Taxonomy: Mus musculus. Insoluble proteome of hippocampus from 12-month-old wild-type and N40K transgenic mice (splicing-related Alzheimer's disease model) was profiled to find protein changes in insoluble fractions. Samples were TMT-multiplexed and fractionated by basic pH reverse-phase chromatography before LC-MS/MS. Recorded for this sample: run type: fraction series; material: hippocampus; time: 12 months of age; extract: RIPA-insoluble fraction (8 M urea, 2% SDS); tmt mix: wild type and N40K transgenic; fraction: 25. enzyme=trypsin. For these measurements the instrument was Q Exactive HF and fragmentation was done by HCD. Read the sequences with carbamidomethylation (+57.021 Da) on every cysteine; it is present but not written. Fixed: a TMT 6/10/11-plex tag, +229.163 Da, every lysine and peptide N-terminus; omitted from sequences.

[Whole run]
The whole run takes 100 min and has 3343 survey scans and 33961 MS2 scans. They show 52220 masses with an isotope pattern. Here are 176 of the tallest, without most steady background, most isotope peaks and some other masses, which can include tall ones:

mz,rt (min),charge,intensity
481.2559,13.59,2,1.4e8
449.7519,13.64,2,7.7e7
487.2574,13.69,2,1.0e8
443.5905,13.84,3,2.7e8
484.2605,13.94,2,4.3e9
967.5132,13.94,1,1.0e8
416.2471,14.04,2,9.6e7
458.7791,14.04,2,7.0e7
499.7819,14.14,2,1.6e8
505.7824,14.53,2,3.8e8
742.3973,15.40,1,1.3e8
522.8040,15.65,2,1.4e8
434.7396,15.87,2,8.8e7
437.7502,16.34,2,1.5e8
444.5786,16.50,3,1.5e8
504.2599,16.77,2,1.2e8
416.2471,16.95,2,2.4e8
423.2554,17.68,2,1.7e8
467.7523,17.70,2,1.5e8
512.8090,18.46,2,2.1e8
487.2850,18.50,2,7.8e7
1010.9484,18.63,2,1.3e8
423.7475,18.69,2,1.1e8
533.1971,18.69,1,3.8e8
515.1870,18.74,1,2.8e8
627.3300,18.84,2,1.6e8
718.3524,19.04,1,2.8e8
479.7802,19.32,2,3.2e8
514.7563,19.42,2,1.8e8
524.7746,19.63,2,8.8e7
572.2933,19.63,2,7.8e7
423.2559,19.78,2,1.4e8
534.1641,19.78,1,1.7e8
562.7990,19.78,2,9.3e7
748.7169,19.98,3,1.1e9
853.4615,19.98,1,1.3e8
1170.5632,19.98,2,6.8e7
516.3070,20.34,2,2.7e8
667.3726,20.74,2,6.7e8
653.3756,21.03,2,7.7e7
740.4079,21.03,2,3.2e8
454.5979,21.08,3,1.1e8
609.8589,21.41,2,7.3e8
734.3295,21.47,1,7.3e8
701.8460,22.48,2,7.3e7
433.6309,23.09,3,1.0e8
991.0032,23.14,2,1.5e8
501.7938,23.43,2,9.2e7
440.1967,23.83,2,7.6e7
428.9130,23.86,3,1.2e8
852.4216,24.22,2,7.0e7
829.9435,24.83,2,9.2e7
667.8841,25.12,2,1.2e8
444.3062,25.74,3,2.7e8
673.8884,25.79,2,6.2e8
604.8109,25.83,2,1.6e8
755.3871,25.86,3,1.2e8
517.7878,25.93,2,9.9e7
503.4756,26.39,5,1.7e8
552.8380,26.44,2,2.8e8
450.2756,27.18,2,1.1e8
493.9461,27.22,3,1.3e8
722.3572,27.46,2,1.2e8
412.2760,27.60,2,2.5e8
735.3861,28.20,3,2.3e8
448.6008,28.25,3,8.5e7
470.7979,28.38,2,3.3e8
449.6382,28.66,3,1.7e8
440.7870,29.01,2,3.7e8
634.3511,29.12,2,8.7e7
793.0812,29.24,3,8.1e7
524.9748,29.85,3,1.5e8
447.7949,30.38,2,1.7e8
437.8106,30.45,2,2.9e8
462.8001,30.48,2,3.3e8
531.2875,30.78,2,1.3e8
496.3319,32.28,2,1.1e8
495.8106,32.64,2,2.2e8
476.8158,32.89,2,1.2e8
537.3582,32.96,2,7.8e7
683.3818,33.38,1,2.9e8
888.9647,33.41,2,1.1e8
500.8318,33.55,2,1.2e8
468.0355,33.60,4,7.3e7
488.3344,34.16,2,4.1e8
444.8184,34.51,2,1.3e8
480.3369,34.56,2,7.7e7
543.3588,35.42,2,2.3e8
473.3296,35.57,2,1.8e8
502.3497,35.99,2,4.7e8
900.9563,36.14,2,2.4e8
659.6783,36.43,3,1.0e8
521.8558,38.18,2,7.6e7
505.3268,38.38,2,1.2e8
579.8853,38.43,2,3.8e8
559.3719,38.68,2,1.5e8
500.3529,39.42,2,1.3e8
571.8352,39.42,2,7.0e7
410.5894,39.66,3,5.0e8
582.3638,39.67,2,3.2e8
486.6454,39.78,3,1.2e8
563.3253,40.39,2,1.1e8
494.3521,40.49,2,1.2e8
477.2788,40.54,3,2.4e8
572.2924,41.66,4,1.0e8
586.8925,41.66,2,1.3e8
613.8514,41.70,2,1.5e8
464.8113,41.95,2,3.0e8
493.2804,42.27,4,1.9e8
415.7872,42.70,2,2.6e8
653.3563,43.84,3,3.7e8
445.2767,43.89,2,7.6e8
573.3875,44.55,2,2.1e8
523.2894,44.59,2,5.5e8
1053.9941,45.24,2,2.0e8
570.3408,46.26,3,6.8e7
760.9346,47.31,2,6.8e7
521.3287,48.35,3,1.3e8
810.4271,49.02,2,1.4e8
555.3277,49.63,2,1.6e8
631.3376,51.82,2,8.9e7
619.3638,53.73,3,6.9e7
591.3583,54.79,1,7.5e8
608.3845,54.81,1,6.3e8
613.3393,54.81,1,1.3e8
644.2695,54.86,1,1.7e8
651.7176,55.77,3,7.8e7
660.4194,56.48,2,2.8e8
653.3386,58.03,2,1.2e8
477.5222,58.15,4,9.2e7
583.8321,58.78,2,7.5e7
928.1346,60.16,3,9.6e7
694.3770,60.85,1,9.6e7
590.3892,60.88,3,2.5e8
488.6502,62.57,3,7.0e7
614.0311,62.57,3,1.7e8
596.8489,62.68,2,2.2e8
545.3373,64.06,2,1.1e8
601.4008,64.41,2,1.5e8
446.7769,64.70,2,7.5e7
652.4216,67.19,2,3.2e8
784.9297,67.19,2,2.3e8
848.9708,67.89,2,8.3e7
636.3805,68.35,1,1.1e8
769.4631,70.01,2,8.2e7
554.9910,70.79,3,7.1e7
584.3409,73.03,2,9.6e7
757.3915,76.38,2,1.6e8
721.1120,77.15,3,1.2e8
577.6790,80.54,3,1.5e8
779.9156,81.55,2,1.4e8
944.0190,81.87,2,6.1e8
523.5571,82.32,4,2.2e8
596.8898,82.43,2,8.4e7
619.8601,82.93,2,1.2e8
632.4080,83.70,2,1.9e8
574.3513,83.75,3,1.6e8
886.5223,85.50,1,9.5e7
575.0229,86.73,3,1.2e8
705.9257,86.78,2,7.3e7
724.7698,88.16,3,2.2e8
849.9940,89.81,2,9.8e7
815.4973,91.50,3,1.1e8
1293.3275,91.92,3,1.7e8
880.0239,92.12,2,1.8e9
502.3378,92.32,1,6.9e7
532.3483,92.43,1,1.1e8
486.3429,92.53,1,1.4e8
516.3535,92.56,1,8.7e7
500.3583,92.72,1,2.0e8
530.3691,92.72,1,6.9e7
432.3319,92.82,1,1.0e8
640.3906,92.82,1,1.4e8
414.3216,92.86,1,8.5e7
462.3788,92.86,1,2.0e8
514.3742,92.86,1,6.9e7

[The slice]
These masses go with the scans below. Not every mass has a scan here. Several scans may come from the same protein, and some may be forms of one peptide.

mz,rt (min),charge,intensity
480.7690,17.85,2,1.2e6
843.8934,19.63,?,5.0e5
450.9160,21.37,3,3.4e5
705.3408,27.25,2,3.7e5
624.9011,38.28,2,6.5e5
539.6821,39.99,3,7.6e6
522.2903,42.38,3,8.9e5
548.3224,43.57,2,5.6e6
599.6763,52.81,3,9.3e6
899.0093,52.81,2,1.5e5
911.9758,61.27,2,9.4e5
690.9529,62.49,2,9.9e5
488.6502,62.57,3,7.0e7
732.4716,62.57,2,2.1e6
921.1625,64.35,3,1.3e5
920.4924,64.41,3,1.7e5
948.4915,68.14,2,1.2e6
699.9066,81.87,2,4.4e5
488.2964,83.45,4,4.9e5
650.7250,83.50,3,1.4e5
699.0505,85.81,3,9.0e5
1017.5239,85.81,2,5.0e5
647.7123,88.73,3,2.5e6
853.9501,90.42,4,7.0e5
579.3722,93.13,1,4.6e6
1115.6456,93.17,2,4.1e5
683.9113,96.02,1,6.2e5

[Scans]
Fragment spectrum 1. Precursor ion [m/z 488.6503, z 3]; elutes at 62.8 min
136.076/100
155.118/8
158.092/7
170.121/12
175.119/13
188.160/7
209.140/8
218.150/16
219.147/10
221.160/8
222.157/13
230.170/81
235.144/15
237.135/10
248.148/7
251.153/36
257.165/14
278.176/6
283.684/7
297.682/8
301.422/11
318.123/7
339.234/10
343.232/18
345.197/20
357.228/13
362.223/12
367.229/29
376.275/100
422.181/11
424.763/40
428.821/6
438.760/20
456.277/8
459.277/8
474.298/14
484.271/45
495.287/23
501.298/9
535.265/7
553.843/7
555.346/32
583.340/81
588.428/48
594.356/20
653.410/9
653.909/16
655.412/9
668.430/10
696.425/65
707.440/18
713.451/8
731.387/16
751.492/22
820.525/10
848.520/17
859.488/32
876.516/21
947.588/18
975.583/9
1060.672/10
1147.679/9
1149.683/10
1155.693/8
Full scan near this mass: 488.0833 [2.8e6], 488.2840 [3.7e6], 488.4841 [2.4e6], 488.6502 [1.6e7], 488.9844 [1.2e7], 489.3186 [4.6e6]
Peak labels: y1 at 376.275; y3 at 588.428; y4 at 751.492; b1 at 345.197; b2 at 501.298; b2++ at 251.153; b4 at 713.451; b4++ at 357.228; b5 at 876.516; b5++ at 438.760; b6 at 975.583; b2-NH3 at 484.271; b3-NH3 at 583.340; b4-NH3 at 696.425; b5-NH3 at 859.488; a5 at 848.520; a6 at 947.588; Y immonium at 136.076; whole tag at 230.170
Sequences that fit:
- DRVLYVLK (prob. 99%)
Source protein: Acyl carrier protein, mitochondrial (Ndufab1, Q9CR21)

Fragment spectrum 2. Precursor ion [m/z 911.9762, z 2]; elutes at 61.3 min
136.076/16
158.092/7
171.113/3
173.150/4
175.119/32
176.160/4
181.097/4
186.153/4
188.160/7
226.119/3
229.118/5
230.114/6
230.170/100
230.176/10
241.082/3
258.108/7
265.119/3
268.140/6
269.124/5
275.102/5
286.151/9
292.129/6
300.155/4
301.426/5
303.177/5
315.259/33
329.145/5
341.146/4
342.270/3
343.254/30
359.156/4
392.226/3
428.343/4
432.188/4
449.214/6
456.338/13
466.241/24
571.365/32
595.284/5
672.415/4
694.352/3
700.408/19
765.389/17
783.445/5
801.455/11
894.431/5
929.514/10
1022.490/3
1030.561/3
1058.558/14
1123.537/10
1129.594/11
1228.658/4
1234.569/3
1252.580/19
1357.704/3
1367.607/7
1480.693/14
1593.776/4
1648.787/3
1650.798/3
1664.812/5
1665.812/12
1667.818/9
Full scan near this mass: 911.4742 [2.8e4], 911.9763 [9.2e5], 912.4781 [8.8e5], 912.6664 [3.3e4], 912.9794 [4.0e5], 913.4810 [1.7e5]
Peak labels: y1 at 175.119; y2 at 303.177; y3 at 466.241; y4 at 595.284; y5 at 694.352; y6 at 765.389; y7 at 894.431; y8 at 1022.490; y9 at 1123.537; y10 at 1252.580; y11 at 1367.607; y12 at 1480.693; b1 at 343.254; b2 at 456.338; b3 at 571.365; b4 at 700.408; b5 at 801.455; b6 at 929.514; b7 at 1058.558; b8 at 1129.594; b9 at 1228.658; b10 at 1357.704; y1-NH3 at 158.092; y2-NH3 at 286.151; y3-NH3 at 449.214; y10-H2O at 1234.569; b5-H2O at 783.445; a1 at 315.259; a2 at 428.343; a4 at 672.415; a7 at 1030.561; int AV at 171.113; int LD at 229.118; int TQ at 230.114; int QE at 258.108; int YQ at 292.129; int EAV at 300.155; int QEA at 329.145; int ETQ-H2O at 341.146; int ETQ at 359.156; Y immonium at 136.076; whole tag at 230.170
Sequences that fit:
- ILDETQEAVEYQR (prob. 99%)
Source protein: Charged multivesicular body protein 6 (Chmp6, P0C0A3)

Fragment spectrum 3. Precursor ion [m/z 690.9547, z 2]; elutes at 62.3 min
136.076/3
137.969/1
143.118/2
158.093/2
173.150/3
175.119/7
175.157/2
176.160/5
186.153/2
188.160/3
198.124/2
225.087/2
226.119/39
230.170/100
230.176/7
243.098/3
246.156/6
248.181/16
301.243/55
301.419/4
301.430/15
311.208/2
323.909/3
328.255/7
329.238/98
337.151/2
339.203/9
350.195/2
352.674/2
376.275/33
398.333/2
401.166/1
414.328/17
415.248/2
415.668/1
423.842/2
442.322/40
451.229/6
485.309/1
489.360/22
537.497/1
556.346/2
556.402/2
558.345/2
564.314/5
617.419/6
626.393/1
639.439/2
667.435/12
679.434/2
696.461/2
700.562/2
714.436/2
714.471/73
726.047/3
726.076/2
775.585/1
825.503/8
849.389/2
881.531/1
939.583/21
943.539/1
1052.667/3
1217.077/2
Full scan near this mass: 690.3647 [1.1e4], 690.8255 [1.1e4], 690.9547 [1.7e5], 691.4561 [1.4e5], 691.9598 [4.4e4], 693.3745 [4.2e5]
Peak labels: y1 at 376.275; y2 at 489.360; y3 at 617.419; y4 at 714.471; y6 at 939.583; y7 at 1052.667; b1 at 329.238; b2 at 442.322; b4 at 667.435; y4-H2O at 696.461; y5-NH3 at 825.503; a1 at 301.243; a2 at 414.328; a4 at 639.439; int PQ-CO at 198.124; int PQ at 226.119; int IPQ at 339.203; int PQPQ at 451.229; int PQPQI at 564.314; whole tag at 230.170
Sequences that fit:
- VIPQPQIK (prob. 99%)
Source protein: Gem (Nuclear organelle) associated protein 4 (Gemin4, Q6P6L6)

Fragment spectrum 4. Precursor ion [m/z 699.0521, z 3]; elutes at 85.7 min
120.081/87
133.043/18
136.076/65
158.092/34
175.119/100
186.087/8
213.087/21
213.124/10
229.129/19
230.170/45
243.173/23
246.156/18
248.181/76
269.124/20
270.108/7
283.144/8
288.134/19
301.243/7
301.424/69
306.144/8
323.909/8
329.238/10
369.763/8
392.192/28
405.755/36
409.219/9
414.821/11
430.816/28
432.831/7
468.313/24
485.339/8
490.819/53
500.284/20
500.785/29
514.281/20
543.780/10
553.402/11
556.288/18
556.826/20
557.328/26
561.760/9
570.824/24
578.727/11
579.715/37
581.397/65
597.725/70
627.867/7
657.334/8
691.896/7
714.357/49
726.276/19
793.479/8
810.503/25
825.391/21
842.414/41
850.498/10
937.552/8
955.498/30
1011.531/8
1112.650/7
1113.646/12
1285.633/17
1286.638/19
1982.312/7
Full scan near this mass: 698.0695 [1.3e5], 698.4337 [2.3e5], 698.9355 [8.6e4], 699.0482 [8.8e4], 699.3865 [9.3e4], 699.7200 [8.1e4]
Peak labels: y1 at 175.119; y2 at 246.156; y3 at 409.219; y4 at 556.288; y5 at 657.334; y6 at 714.357; y7 at 842.414; y8 at 955.498; y11 at 1285.633; b1 at 329.238; b2 at 485.339; b2++ at 243.173; b5 at 810.503; b5++ at 405.755; b7++ at 514.281; b8++ at 570.824; y1-NH3 at 158.092; y2-NH3 at 229.129; y3-NH3 at 392.192; y7-NH3 at 825.391; b2-NH3 at 468.313; b3-NH3 at 581.397; b5-NH3 at 793.479; b6-NH3 at 850.498; a1 at 301.243; int QG at 186.087; int PD at 213.087; int PDG at 270.108; int GTF-H2O at 288.134; int GTF at 306.144; F immonium at 120.081; C(cam) immonium at 133.043; Y immonium at 136.076; whole tag at 230.170; y11 isotope at 1286.638
Sequences that fit:
- VRLPDGCLLQGTFYAR (prob. 99%)
Source protein: UBX domain-containing protein 6 (Ubxn6, Q99PL6)

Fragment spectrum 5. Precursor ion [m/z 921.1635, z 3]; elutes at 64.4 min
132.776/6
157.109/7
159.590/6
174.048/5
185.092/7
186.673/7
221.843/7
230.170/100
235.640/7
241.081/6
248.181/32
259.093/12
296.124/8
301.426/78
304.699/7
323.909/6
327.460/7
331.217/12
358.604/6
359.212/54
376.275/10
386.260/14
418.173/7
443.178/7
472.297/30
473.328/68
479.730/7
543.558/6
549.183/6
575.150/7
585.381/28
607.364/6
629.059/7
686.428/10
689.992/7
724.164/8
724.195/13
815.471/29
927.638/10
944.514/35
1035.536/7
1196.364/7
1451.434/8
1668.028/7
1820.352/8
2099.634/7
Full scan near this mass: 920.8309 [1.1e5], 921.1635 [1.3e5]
Peak labels: y1 at 376.275; y2 at 473.328; y4 at 927.638; b1 at 359.212; b2 at 472.297; b3 at 585.381; b4 at 686.428; b5 at 815.471; b6 at 944.514; a1 at 331.217; int EEPS at 443.178; whole tag at 230.170
Sequences that fit:
- EIITEEPSEEEADMPKPK at M+2 (prob. 99%)
Source protein: Nucleolar RNA helicase 2 (Ddx21, Q9JIK5)

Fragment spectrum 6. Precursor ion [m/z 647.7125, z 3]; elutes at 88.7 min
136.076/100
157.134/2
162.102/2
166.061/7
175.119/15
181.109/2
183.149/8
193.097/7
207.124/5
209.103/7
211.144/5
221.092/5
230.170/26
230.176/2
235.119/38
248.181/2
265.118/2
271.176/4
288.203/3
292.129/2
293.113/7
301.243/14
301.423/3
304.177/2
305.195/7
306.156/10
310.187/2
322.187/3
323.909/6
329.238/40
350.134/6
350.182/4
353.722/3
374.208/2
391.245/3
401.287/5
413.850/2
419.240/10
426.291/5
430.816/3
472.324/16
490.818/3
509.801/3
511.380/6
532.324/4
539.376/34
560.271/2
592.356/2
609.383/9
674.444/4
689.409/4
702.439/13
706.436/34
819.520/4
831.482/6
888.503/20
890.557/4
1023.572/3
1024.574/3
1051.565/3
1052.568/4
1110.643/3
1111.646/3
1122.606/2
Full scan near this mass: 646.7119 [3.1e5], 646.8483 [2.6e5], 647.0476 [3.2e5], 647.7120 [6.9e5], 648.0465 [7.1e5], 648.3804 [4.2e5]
Peak labels: y1 at 175.119; y2 at 288.203; y3 at 401.287; y4 at 472.324; y5 at 609.383; y5++ at 305.195; y6 at 706.436; y6++ at 353.722; y7 at 819.520; y8 at 890.557; y10 at 1110.643; b1 at 329.238; b2 at 426.291; b3 at 539.376; b4 at 702.439; b5 at 831.482; b6 at 888.503; b7 at 1051.565; b8 at 1122.606; y2-NH3 at 271.176; y5-NH3 at 592.356; y6-NH3 at 689.409; a1 at 301.243; a3 at 511.380; a4 at 674.444; a7 at 1023.572; int HA-CO at 181.109; int PI-CO at 183.149; int GY-CO at 193.097; int PH-CO at 207.124; int HA at 209.103; int PI at 211.144; int GY at 221.092; int PH at 235.119; int YE-CO at 265.118; int GYA at 292.129; int YE at 293.113; int PHA at 306.156; int HAI at 322.187; int YEG at 350.134; int PIY at 374.208; int ALPH at 419.240; int PHAIL at 532.324; int PIYEG at 560.271; Y immonium at 136.076; whole tag at 230.170; a7 isotope at 1024.574; b7 isotope at 1052.568; y10 isotope at 1111.646
Sequences that fit:
- VPIYEGYALPHAILR (prob. 99%)
Source protein: Actin, cytoplasmic 1 (Actb, P60710) (or a close relative)

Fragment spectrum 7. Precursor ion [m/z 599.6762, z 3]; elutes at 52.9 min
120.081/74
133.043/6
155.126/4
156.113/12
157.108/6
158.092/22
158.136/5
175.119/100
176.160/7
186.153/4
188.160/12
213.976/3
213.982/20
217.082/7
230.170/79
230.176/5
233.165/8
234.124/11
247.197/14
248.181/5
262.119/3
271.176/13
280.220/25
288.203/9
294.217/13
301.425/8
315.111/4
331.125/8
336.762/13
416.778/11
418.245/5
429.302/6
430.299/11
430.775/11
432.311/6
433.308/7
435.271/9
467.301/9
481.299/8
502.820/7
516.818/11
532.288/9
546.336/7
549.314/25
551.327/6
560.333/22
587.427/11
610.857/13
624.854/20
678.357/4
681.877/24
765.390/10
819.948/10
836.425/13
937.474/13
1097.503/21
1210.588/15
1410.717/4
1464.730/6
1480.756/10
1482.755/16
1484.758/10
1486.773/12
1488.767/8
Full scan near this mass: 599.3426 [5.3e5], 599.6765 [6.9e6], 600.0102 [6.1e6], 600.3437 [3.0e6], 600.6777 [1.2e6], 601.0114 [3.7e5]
Peak labels: y1 at 175.119; y2 at 288.203; y3 at 435.271; y4 at 549.314; y5 at 678.357; y6 at 765.390; y7 at 836.425; y8 at 937.474; y9 at 1097.503; y10 at 1210.588; b1 at 587.427; b1++ at 294.217; b3++ at 430.775; b4++ at 481.299; b5++ at 516.818; b6++ at 560.333; b7++ at 624.854; b8++ at 681.877; y1-H2O at 157.108; y1-NH3 at 158.092; y2-NH3 at 271.176; y3-NH3 at 418.245; y4-NH3 at 532.288; b6-H2O++ at 551.327; int SE at 217.082; int NF-CO at 234.124; int NF at 262.119; int SEN at 331.125; F immonium at 120.081; C(cam) immonium at 133.043; whole tag at 230.170
Sequences that fit:
- KICTASENFLR (prob. 99%)
Source protein: Neuronal membrane glycoprotein M6-a (Gpm6a, P35802)

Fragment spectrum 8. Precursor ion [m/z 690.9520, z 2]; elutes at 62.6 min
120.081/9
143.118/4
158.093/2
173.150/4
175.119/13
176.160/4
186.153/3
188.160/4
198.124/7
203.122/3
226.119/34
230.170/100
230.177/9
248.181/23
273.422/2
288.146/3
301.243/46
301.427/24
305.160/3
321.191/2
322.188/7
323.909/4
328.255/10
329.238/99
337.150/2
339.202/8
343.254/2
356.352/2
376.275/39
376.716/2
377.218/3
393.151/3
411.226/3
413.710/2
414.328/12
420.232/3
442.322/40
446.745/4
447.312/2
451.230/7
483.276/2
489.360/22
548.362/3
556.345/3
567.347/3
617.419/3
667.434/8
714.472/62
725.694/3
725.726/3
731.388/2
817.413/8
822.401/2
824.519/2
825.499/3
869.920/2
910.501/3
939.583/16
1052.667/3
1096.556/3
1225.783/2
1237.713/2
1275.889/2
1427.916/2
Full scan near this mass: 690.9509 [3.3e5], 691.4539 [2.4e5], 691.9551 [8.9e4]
Same precursor as scan 3 and at about the same time. The peaks in common include scan 3's b2, b4, y1, y2, y3, y4, y6 and y7.
Peak labels: y1 at 376.275; y2 at 489.360; y3 at 617.419; y4 at 714.472; y6 at 939.583; y7 at 1052.667; b1 at 329.238; b2 at 442.322; b4 at 667.434; y5-NH3 at 825.499; a1 at 301.243; a2 at 414.328; int PQ-CO at 198.124; int PQ at 226.119; int IPQ at 339.202; int PQPQ at 451.230; whole tag at 230.170
Sequences that fit:
- VIPQPQIK (prob. 99%)
Source protein: Gem (Nuclear organelle) associated protein 4 (Gemin4, Q6P6L6)

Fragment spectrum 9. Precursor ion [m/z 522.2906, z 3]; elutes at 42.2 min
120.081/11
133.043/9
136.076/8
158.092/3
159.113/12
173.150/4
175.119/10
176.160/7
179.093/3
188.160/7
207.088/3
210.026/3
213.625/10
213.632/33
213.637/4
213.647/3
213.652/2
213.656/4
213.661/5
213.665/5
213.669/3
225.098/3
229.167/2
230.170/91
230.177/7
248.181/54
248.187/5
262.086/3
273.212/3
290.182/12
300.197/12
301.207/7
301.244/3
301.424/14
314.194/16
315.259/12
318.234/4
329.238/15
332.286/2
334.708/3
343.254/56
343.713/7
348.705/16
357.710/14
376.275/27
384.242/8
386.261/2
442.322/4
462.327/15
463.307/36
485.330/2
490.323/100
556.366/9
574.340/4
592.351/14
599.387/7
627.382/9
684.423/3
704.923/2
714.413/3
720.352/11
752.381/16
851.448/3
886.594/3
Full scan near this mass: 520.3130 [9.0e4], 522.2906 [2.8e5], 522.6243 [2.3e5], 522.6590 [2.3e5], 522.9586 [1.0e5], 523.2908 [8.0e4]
Peak labels: y1 at 376.275; y2 at 463.307; y3 at 592.351; y4 at 752.381; y5 at 851.448; b1 at 343.254; b2 at 490.323; b3 at 627.382; b3++ at 314.194; b4 at 714.413; b4++ at 357.710; y3-H2O at 574.340; b4-H2O++ at 348.705; a1 at 315.259; a2 at 462.327; a3 at 599.387; int HS-H2O at 207.088; int HS at 225.098; F immonium at 120.081; C(cam) immonium at 133.043; whole tag at 230.170
Sequences that fit:
- LFHSVCESK (prob. 99%)
Source protein: N-alpha-acetyltransferase 15, NatA auxiliary subunit (Naa15, Q80UM3)

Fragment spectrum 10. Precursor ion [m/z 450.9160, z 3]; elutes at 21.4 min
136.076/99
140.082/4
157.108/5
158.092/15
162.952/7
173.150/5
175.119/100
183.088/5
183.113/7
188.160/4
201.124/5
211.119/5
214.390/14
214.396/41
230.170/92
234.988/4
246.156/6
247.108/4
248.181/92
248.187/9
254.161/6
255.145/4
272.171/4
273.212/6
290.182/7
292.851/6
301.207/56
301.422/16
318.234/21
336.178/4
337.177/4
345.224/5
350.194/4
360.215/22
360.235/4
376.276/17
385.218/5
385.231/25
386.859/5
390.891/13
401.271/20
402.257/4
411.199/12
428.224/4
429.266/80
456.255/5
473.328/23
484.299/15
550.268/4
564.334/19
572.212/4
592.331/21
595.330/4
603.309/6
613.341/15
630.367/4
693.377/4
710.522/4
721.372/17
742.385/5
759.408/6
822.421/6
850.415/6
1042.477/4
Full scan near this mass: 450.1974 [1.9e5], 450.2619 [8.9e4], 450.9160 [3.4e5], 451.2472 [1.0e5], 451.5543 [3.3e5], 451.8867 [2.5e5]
Peak labels: y1 at 175.119; y3 at 402.257; y5 at 630.367; y6 at 759.408; b1 at 301.207; b2 at 429.266; b3 at 592.331; b4 at 721.372; b5 at 850.415; y1-H2O at 157.108; y1-NH3 at 158.092; y3-NH3 at 385.231; y4-NH3 at 484.299; y5-NH3 at 613.341; y6-NH3 at 742.385; a1 at 273.212; a2 at 401.271; a3 at 564.334; a4 at 693.377; a5 at 822.421; int EVAR at 456.255; Y immonium at 136.076; whole tag at 230.170
Sequences that fit:
- AQYEEVARR (prob. 99%)

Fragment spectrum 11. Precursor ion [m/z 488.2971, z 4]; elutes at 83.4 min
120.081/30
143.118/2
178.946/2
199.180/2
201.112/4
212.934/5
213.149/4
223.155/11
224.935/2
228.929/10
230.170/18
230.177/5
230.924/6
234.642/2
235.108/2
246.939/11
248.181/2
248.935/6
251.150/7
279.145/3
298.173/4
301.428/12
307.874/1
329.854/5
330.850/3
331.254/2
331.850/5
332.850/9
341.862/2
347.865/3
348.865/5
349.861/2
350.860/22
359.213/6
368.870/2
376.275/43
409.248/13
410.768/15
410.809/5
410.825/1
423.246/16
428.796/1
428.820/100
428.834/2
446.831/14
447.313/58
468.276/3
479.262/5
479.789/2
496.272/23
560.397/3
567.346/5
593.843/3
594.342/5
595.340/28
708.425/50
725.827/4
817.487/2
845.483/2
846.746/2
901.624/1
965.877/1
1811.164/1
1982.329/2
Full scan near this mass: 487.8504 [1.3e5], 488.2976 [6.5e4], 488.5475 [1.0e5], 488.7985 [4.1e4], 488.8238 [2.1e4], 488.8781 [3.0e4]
Peak labels: y1 at 376.275; y2 at 447.313; y3 at 560.397; b1 at 359.213; b2 at 496.272; b3 at 595.340; b3++ at 298.173; b4 at 708.425; b5 at 845.483; b5++ at 423.246; b6++ at 479.789; b8++ at 593.843; a2 at 468.276; a3 at 567.346; a5 at 817.487; int IH-CO at 223.155; int IH at 251.150; int HIID at 479.262; F immonium at 120.081; whole tag at 230.170
Sequences that fit:
- EHVIHIIDFGLAK (prob. 99%)
Source protein: Casein kinase I isoform gamma-1 (Csnk1g1, Q8BTH8)

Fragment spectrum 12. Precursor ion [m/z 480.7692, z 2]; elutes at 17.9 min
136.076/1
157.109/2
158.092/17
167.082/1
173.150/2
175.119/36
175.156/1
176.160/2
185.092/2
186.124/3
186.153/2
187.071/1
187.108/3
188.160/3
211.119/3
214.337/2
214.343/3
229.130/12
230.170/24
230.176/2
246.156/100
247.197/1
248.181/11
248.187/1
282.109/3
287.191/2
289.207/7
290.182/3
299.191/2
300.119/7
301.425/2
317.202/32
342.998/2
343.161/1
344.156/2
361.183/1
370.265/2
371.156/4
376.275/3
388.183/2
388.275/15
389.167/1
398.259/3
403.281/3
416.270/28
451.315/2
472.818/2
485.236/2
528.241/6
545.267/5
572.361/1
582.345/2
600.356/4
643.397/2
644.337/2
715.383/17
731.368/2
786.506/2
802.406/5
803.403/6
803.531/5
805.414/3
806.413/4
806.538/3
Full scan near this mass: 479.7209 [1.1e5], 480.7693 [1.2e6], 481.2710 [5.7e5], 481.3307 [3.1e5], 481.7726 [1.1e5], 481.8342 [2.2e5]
Peak labels: y1 at 175.119; y2 at 246.156; y3 at 361.183; y5 at 545.267; y6 at 644.337; b1 at 317.202; b2 at 416.270; b4 at 600.356; b5 at 715.383; y1-H2O at 157.109; y1-NH3 at 158.092; y2-NH3 at 229.130; y3-NH3 at 344.156; y5-NH3 at 528.241; b2-H2O at 398.259; b4-H2O at 582.345; a1 at 289.207; a2 at 388.275; a4 at 572.361; int PS-H2O at 167.082; int PS at 185.092; int DA at 187.071; int PSD-H2O at 282.109; int PSD at 300.119; int PSDA at 371.156; whole tag at 230.170
Sequences that fit:
- SVPSDAR (prob. 99%)
Source protein: Mitogen-activated protein kinase kinase kinase 4 (Map3k4, O08648)

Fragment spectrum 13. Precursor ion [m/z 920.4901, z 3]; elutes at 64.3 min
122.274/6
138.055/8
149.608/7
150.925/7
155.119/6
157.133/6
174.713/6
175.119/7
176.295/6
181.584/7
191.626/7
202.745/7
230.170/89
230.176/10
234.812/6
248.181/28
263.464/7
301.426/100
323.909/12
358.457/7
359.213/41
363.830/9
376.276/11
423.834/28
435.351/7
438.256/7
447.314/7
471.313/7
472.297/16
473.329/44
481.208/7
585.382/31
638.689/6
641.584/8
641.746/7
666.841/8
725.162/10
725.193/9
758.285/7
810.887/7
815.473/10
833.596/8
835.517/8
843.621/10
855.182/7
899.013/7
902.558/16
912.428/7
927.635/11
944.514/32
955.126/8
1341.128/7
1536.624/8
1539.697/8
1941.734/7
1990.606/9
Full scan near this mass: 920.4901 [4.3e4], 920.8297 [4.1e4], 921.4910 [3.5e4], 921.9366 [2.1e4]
Peak labels: y1 at 376.276; y2 at 473.329; y4 at 927.635; b1 at 359.213; b2 at 472.297; b3 at 585.382; b5 at 815.473; b6 at 944.514; whole tag at 230.170
Sequences that fit:
- EIITEEPSEEEADMPKPK (prob. 90%)
Source protein: Nucleolar RNA helicase 2 (Ddx21, Q9JIK5)

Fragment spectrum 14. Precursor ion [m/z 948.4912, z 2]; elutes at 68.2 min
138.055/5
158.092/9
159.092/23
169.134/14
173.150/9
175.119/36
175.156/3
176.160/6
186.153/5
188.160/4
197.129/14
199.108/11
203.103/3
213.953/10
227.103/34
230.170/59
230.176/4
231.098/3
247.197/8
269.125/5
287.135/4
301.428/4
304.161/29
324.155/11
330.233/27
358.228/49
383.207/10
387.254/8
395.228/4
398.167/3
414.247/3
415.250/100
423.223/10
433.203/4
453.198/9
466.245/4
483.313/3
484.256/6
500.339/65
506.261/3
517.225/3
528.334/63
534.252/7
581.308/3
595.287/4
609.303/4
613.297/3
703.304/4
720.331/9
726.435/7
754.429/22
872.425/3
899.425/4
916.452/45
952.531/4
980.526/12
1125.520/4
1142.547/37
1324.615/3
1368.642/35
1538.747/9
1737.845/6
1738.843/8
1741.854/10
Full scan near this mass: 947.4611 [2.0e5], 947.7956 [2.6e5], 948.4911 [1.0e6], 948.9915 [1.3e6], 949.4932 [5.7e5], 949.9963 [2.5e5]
Peak labels: y1 at 175.119; y2 at 304.161; y3 at 433.203; y4 at 534.252; y5 at 720.331; y7 at 916.452; y9 at 1142.547; y11 at 1368.642; y13 at 1538.747; b1 at 358.228; b2 at 415.250; b3 at 528.334; b5 at 754.429; b7 at 980.526; y1-NH3 at 158.092; y2-NH3 at 287.135; y4-NH3 at 517.225; y5-NH3 at 703.304; y7-NH3 at 899.425; y9-NH3 at 1125.520; a1 at 330.233; a2 at 387.254; a3 at 500.339; a5 at 726.435; a7 at 952.531; int PV-CO at 169.134; int PV at 197.129; int PE-CO at 199.108; int TE-CO at 203.103; int PE at 227.103; int TE at 231.098; int PEP at 324.155; int PVW at 383.207; int PEPV at 423.223; int PEPE at 453.198; int PVWT at 484.256; int PEPVW at 609.303; int PVWTE at 613.297; W immonium at 159.092; whole tag at 230.170
Sequences that fit:
- QGLPEPEPVWTEER (prob. 99%)
Source protein: Leucine zipper protein 1 (Luzp1, Q8R4U7)

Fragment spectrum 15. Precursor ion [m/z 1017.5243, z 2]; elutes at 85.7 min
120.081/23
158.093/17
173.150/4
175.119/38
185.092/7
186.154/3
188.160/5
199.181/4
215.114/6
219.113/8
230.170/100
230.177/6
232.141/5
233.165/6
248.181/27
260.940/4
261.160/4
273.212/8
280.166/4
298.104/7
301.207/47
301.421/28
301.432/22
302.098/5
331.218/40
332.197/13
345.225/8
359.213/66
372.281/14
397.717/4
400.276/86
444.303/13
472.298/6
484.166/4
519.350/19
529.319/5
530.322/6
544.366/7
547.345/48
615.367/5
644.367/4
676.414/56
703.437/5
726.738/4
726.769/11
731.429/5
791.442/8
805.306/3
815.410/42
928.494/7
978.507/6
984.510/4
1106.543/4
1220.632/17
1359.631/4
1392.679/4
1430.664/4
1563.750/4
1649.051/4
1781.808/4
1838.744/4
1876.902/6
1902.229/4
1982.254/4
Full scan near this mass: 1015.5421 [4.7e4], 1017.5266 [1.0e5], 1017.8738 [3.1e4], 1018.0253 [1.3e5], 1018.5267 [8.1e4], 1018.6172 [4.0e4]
Peak labels: y1 at 175.119; y2 at 232.141; y3 at 345.225; y6 at 676.414; y7 at 791.442; y10 at 1106.543; b1 at 359.213; b2 at 472.298; b3 at 529.319; b6 at 815.410; b7 at 928.494; y1-NH3 at 158.093; y2-NH3 at 215.114; a1 at 331.218; a2 at 444.303; int GED at 302.098; int AFL at 332.197; F immonium at 120.081; whole tag at 230.170
Sequences that fit:
- ELGNGDIEGEDAFLLGR (prob. 99%)
Source protein: Leucine zipper protein 1 (Luzp1, Q8R4U7)

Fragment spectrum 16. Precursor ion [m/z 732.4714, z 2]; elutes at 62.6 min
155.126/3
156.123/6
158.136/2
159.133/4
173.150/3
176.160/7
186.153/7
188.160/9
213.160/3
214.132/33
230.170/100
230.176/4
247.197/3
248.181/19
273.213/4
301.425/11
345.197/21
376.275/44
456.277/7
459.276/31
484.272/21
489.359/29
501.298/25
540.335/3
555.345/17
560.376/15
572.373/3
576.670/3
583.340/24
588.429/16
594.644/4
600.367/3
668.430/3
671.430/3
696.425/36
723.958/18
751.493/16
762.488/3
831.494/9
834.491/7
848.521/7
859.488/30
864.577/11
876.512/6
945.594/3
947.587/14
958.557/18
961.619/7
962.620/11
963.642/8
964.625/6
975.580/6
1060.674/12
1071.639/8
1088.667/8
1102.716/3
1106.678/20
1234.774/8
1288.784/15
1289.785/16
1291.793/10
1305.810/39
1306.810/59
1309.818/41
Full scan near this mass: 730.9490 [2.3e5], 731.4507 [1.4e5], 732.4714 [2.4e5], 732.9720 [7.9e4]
Same neutral mass as scan 1, at another charge and at about the same time. Recurring here: scan 1's b1, b2, b5, b6, y1, y3 and y4.
Peak labels: y1 at 376.275; y2 at 489.359; y3 at 588.429; y4 at 751.493; y5 at 864.577; y6 at 963.642; y7++ at 560.376; b1 at 345.197; b2 at 501.298; b3 at 600.367; b5 at 876.512; b6 at 975.580; b7 at 1088.667; y7-NH3 at 1102.716; b2-NH3 at 484.272; b3-NH3 at 583.340; b4-NH3 at 696.425; b5-NH3 at 859.488; b6-NH3 at 958.557; b7-NH3 at 1071.639; a3 at 572.373; a5 at 848.521; a6 at 947.587; a7 at 1060.674; precursor-NH3++ at 723.958; whole tag at 230.170
Sequences that fit:
- DRVLYVLK (prob. 99%)
Source protein: Acyl carrier protein, mitochondrial (Ndufab1, Q9CR21)

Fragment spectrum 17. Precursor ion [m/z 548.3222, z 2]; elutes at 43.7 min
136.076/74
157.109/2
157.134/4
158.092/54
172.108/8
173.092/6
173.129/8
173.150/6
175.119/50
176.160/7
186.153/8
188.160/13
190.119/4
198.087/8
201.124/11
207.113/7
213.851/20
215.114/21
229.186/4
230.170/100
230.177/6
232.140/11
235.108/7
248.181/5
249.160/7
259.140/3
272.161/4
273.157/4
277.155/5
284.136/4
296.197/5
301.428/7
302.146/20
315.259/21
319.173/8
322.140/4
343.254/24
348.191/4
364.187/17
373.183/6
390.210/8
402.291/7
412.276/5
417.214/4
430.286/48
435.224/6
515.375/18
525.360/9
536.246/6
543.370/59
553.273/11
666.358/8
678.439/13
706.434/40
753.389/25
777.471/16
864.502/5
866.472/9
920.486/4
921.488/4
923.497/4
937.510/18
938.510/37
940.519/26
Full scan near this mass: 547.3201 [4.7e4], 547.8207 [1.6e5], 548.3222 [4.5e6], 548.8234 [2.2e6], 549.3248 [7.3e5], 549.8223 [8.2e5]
Peak labels: y1 at 175.119; y2 at 232.140; y3 at 319.173; y4 at 390.210; y5 at 553.273; y6 at 666.358; y7 at 753.389; b1 at 343.254; b2 at 430.286; b3 at 543.370; b4 at 706.434; b5 at 777.471; b6 at 864.502; y1-H2O at 157.109; y1-NH3 at 158.092; y2-NH3 at 215.114; y3-NH3 at 302.146; y4-NH3 at 373.183; y5-NH3 at 536.246; b2-H2O at 412.276; b3-H2O at 525.360; a1 at 315.259; a2 at 402.291; a3 at 515.375; a4 at 678.439; int SL-CO at 173.129; int SL at 201.124; int YA-CO at 207.113; int YA at 235.108; int LY-CO at 249.160; int LY at 277.155; int YAS at 322.140; int LYA at 348.191; int SLY at 364.187; int SLYA at 435.224; Y immonium at 136.076; whole tag at 230.170
Sequences that fit:
- LSLYASGR (prob. 99%)
Source protein: Actin, cytoplasmic 1 (Actb, P60710) (or a close relative)

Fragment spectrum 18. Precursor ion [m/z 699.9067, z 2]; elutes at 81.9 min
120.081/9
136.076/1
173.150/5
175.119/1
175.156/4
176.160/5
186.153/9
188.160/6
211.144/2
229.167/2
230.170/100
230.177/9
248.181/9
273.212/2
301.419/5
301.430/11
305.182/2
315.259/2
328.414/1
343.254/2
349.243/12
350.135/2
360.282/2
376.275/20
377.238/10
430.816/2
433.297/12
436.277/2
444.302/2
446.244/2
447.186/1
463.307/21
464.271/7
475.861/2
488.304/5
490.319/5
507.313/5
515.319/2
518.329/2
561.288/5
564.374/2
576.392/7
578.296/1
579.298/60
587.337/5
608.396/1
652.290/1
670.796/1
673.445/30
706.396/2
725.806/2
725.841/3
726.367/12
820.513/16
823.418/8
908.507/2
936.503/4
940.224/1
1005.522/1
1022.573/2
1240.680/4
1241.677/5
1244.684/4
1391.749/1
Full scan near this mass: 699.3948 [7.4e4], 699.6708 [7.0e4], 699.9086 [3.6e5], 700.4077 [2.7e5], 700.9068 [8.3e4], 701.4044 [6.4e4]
Peak labels: y1 at 376.275; y2 at 463.307; y3 at 576.392; y4 at 673.445; y5 at 820.513; y7 at 1022.573; b1 at 377.238; b2 at 464.271; b3 at 579.298; b4 at 726.367; b5 at 823.418; b6 at 936.503; b3-H2O at 561.288; b7-H2O at 1005.522; a1 at 349.243; a2 at 436.277; a6 at 908.507; int PL at 211.144; int SDF at 350.135; int SDFP at 447.186; F immonium at 120.081; whole tag at 230.170
Sequences that fit:
- FSDFPLSK (prob. 99%)
Source protein: Probable ATP-dependent RNA helicase DDX10 (Ddx10, Q80Y44)

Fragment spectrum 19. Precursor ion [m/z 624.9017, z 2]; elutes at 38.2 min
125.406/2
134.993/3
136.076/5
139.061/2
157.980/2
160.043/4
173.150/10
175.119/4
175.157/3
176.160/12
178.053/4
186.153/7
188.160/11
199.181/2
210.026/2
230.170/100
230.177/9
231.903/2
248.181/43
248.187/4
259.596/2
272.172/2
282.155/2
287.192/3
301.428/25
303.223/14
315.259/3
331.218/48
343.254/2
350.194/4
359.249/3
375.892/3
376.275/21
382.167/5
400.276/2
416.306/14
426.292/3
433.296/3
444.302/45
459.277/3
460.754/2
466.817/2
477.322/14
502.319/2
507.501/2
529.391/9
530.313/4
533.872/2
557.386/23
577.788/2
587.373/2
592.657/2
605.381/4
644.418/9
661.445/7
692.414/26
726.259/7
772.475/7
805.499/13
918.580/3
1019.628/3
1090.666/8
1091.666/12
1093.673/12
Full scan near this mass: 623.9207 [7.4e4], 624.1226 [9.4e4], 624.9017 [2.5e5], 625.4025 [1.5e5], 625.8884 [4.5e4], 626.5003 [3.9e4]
Peak labels: y1 at 376.275; y2 at 477.322; y3 at 605.381; y4 at 692.414; y5 at 805.499; y6 at 918.580; b1 at 331.218; b2 at 444.302; b3 at 557.386; b4 at 644.418; b5 at 772.475; y1-NH3 at 359.249; y3-H2O at 587.373; b2-H2O at 426.292; a1 at 303.223; a2 at 416.306; a3 at 529.391; whole tag at 230.170
Sequences that fit:
- TLISQTK (prob. 99%)
Source protein: Mitogen-activated protein kinase kinase kinase 4 (Map3k4, O08648)

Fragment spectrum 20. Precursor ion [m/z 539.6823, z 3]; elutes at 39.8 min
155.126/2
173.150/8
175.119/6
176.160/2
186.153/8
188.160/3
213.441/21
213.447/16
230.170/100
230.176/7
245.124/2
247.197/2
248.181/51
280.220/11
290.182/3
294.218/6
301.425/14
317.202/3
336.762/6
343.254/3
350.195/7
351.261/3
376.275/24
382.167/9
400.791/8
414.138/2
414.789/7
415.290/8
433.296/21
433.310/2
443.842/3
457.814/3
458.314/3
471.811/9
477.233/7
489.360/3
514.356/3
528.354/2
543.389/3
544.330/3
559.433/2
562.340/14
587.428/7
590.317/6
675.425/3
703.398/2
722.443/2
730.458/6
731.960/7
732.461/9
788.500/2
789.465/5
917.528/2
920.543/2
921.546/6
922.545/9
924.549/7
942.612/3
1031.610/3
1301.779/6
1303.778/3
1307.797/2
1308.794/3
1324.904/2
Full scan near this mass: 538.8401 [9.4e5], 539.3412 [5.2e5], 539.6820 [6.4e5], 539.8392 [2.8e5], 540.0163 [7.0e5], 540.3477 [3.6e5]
Peak labels: y1 at 376.275; y2 at 433.296; y3 at 562.340; y4 at 675.425; y5 at 789.465; y6 at 917.528; b1 at 587.428; b1++ at 294.218; b3++ at 414.789; b4 at 942.612; b4++ at 471.811; b5++ at 528.354; y3-H2O at 544.330; a1 at 559.433; whole tag at 230.170
Sequences that fit:
- KLQNLEGK (prob. 99%)
Source protein: ADP-ribosylation factor GTPase-activating protein 2 (Arfgap2, Q99K28)

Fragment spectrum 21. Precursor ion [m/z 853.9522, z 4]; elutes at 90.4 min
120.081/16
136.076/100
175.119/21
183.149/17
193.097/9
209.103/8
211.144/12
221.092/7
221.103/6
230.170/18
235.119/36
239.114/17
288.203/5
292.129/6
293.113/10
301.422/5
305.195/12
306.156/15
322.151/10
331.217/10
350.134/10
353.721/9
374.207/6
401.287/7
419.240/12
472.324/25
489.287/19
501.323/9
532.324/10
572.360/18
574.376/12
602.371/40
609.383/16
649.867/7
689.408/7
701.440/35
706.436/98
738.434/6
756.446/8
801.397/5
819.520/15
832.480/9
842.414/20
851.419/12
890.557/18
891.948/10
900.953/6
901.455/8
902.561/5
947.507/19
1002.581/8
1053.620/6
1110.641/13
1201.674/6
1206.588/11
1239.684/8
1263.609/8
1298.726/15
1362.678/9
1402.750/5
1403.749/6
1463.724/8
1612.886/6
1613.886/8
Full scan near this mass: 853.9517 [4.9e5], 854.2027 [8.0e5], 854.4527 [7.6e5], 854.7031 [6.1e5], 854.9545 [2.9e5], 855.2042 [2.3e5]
Against scan 6, this peptide measures about 1471.66 Da heavier. Shared peaks include that scan's y4, y5, y5++, y6, y6++, y7, y8 and y10.
Peak labels: y1 at 175.119; y2 at 288.203; y3 at 401.287; y4 at 472.324; y5 at 609.383; y5++ at 305.195; y6 at 706.436; y6++ at 353.721; y7 at 819.520; y8 at 890.557; y9 at 1053.620; y10 at 1110.641; y11 at 1239.684; y12 at 1402.750; y14 at 1612.886; b1 at 331.217; b3 at 489.287; b4 at 602.371; b5 at 701.440; b6 at 832.480; b7 at 947.507; b10 at 1206.588; b11 at 1263.609; b12 at 1362.678; b13 at 1463.724; b15++ at 851.419; b16++ at 900.953; y6-NH3 at 689.408; b15-H2O++ at 842.414; b16-H2O++ at 891.948; a4 at 574.376; int PI-CO at 183.149; int GY-CO at 193.097; int HA at 209.103; int PI at 211.144; int GY at 221.092; int TH-H2O at 221.103; int PH at 235.119; int TH at 239.114; int GYA at 292.129; int YE at 293.113; int PHA at 306.156; int YEG at 350.134; int PIY at 374.207; int ALPH at 419.240; int PHAIL at 532.324; Y immonium at 136.076; whole tag at 230.170; b16++ isotope at 901.455; y12 isotope at 1403.749; y14 isotope at 1613.886
Sequences that fit:
- TTGIVMDSGDGVTHTVPIYEGYALPHAILR (prob. 99%)
Source protein: Actin, cytoplasmic 1 (Actb, P60710) (or a close relative)

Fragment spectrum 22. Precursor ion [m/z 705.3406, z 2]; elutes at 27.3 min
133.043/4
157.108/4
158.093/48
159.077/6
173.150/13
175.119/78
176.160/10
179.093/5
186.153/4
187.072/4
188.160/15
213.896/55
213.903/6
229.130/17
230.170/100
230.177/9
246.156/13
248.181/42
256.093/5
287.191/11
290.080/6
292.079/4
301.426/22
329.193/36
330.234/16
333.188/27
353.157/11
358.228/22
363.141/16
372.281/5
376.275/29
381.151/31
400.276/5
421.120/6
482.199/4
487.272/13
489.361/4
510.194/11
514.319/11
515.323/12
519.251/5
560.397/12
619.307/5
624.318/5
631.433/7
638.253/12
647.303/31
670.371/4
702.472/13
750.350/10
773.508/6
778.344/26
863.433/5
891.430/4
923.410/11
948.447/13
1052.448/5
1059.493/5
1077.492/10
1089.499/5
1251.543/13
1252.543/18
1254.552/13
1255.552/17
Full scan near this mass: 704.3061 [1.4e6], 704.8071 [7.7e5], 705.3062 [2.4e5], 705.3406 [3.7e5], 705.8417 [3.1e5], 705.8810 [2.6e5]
Peak labels: y1 at 175.119; y2 at 246.156; y3 at 333.188; y5 at 519.251; y8 at 923.410; y9 at 1052.448; b1 at 358.228; b2 at 487.272; b3 at 647.303; b4 at 778.344; b5 at 891.430; b6 at 948.447; b7 at 1077.492; y1-H2O at 157.108; y1-NH3 at 158.093; y2-NH3 at 229.130; a1 at 330.234; a3 at 619.307; a4 at 750.350; a5 at 863.433; int ECM at 421.120; C(cam) immonium at 133.043; whole tag at 230.170
Sequences that fit:
- QECMLGESAR (prob. 99%)
Source protein: Mitogen-activated protein kinase kinase kinase 4 (Map3k4, O08648)

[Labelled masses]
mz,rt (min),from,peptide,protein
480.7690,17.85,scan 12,SVPSDAR,Map3k4
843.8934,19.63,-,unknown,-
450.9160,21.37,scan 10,AQYEEVARR,-
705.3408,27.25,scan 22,QECMLGESAR,Map3k4
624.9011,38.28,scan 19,TLISQTK,Map3k4
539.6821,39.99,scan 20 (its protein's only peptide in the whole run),KLQNLEGK,Arfgap2 (rests on one peptide)
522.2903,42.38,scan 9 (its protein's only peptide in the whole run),LFHSVCESK,Naa15 (rests on one peptide)
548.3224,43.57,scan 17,LSLYASGR,Actb (or a close relative)
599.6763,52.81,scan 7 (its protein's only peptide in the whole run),KICTASENFLR,Gpm6a (rests on one peptide)
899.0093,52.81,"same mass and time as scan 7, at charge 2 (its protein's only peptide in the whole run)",KICTASENFLR,Gpm6a (rests on one peptide)
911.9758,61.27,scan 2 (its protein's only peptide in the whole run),ILDETQEAVEYQR,Chmp6 (rests on one peptide)
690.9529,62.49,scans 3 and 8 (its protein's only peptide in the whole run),VIPQPQIK,Gemin4 (rests on one peptide)
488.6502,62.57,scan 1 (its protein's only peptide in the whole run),DRVLYVLK,Ndufab1 (rests on one peptide)
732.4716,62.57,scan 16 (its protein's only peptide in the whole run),DRVLYVLK,Ndufab1 (rests on one peptide)
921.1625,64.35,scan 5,EIITEEPSEEEADMPKPK at M+2,Ddx21
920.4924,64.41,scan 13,EIITEEPSEEEADMPKPK,Ddx21
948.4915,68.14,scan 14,QGLPEPEPVWTEER,Luzp1
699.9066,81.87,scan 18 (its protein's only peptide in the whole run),FSDFPLSK,Ddx10 (rests on one peptide)
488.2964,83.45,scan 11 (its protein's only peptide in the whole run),EHVIHIIDFGLAK,Csnk1g1 (rests on one peptide)
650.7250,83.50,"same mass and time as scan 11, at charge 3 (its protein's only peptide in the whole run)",EHVIHIIDFGLAK,Csnk1g1 (rests on one peptide)
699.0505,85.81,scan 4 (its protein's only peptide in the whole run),VRLPDGCLLQGTFYAR,Ubxn6 (rests on one peptide)
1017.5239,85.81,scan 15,ELGNGDIEGEDAFLLGR,Luzp1
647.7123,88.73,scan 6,VPIYEGYALPHAILR,Actb (or a close relative)
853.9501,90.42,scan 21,TTGIVMDSGDGVTHTVPIYEGYALPHAILR,Actb (or a close relative)
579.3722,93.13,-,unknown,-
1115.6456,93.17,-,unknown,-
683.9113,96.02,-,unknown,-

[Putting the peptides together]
- Scans 6, 17 and 21: 3 peptides of Actin, cytoplasmic 1 (Actb, P60710). These scans cover residues 140-177 of its 375 residues. Each could also come from a close relative.
- Scans 12, 19 and 22: 3 peptides of Mitogen-activated protein kinase kinase kinase 4 (Map3k4, O08648). These scans cover residues 45-54, 1165-1171 and 1268-1274 of its 1597 residues.
- Scans 14 and 15: 2 peptides of Leucine zipper protein 1 (Luzp1, Q8R4U7). These scans cover residues 353-369 and 1044-1057 of its 1068 residues.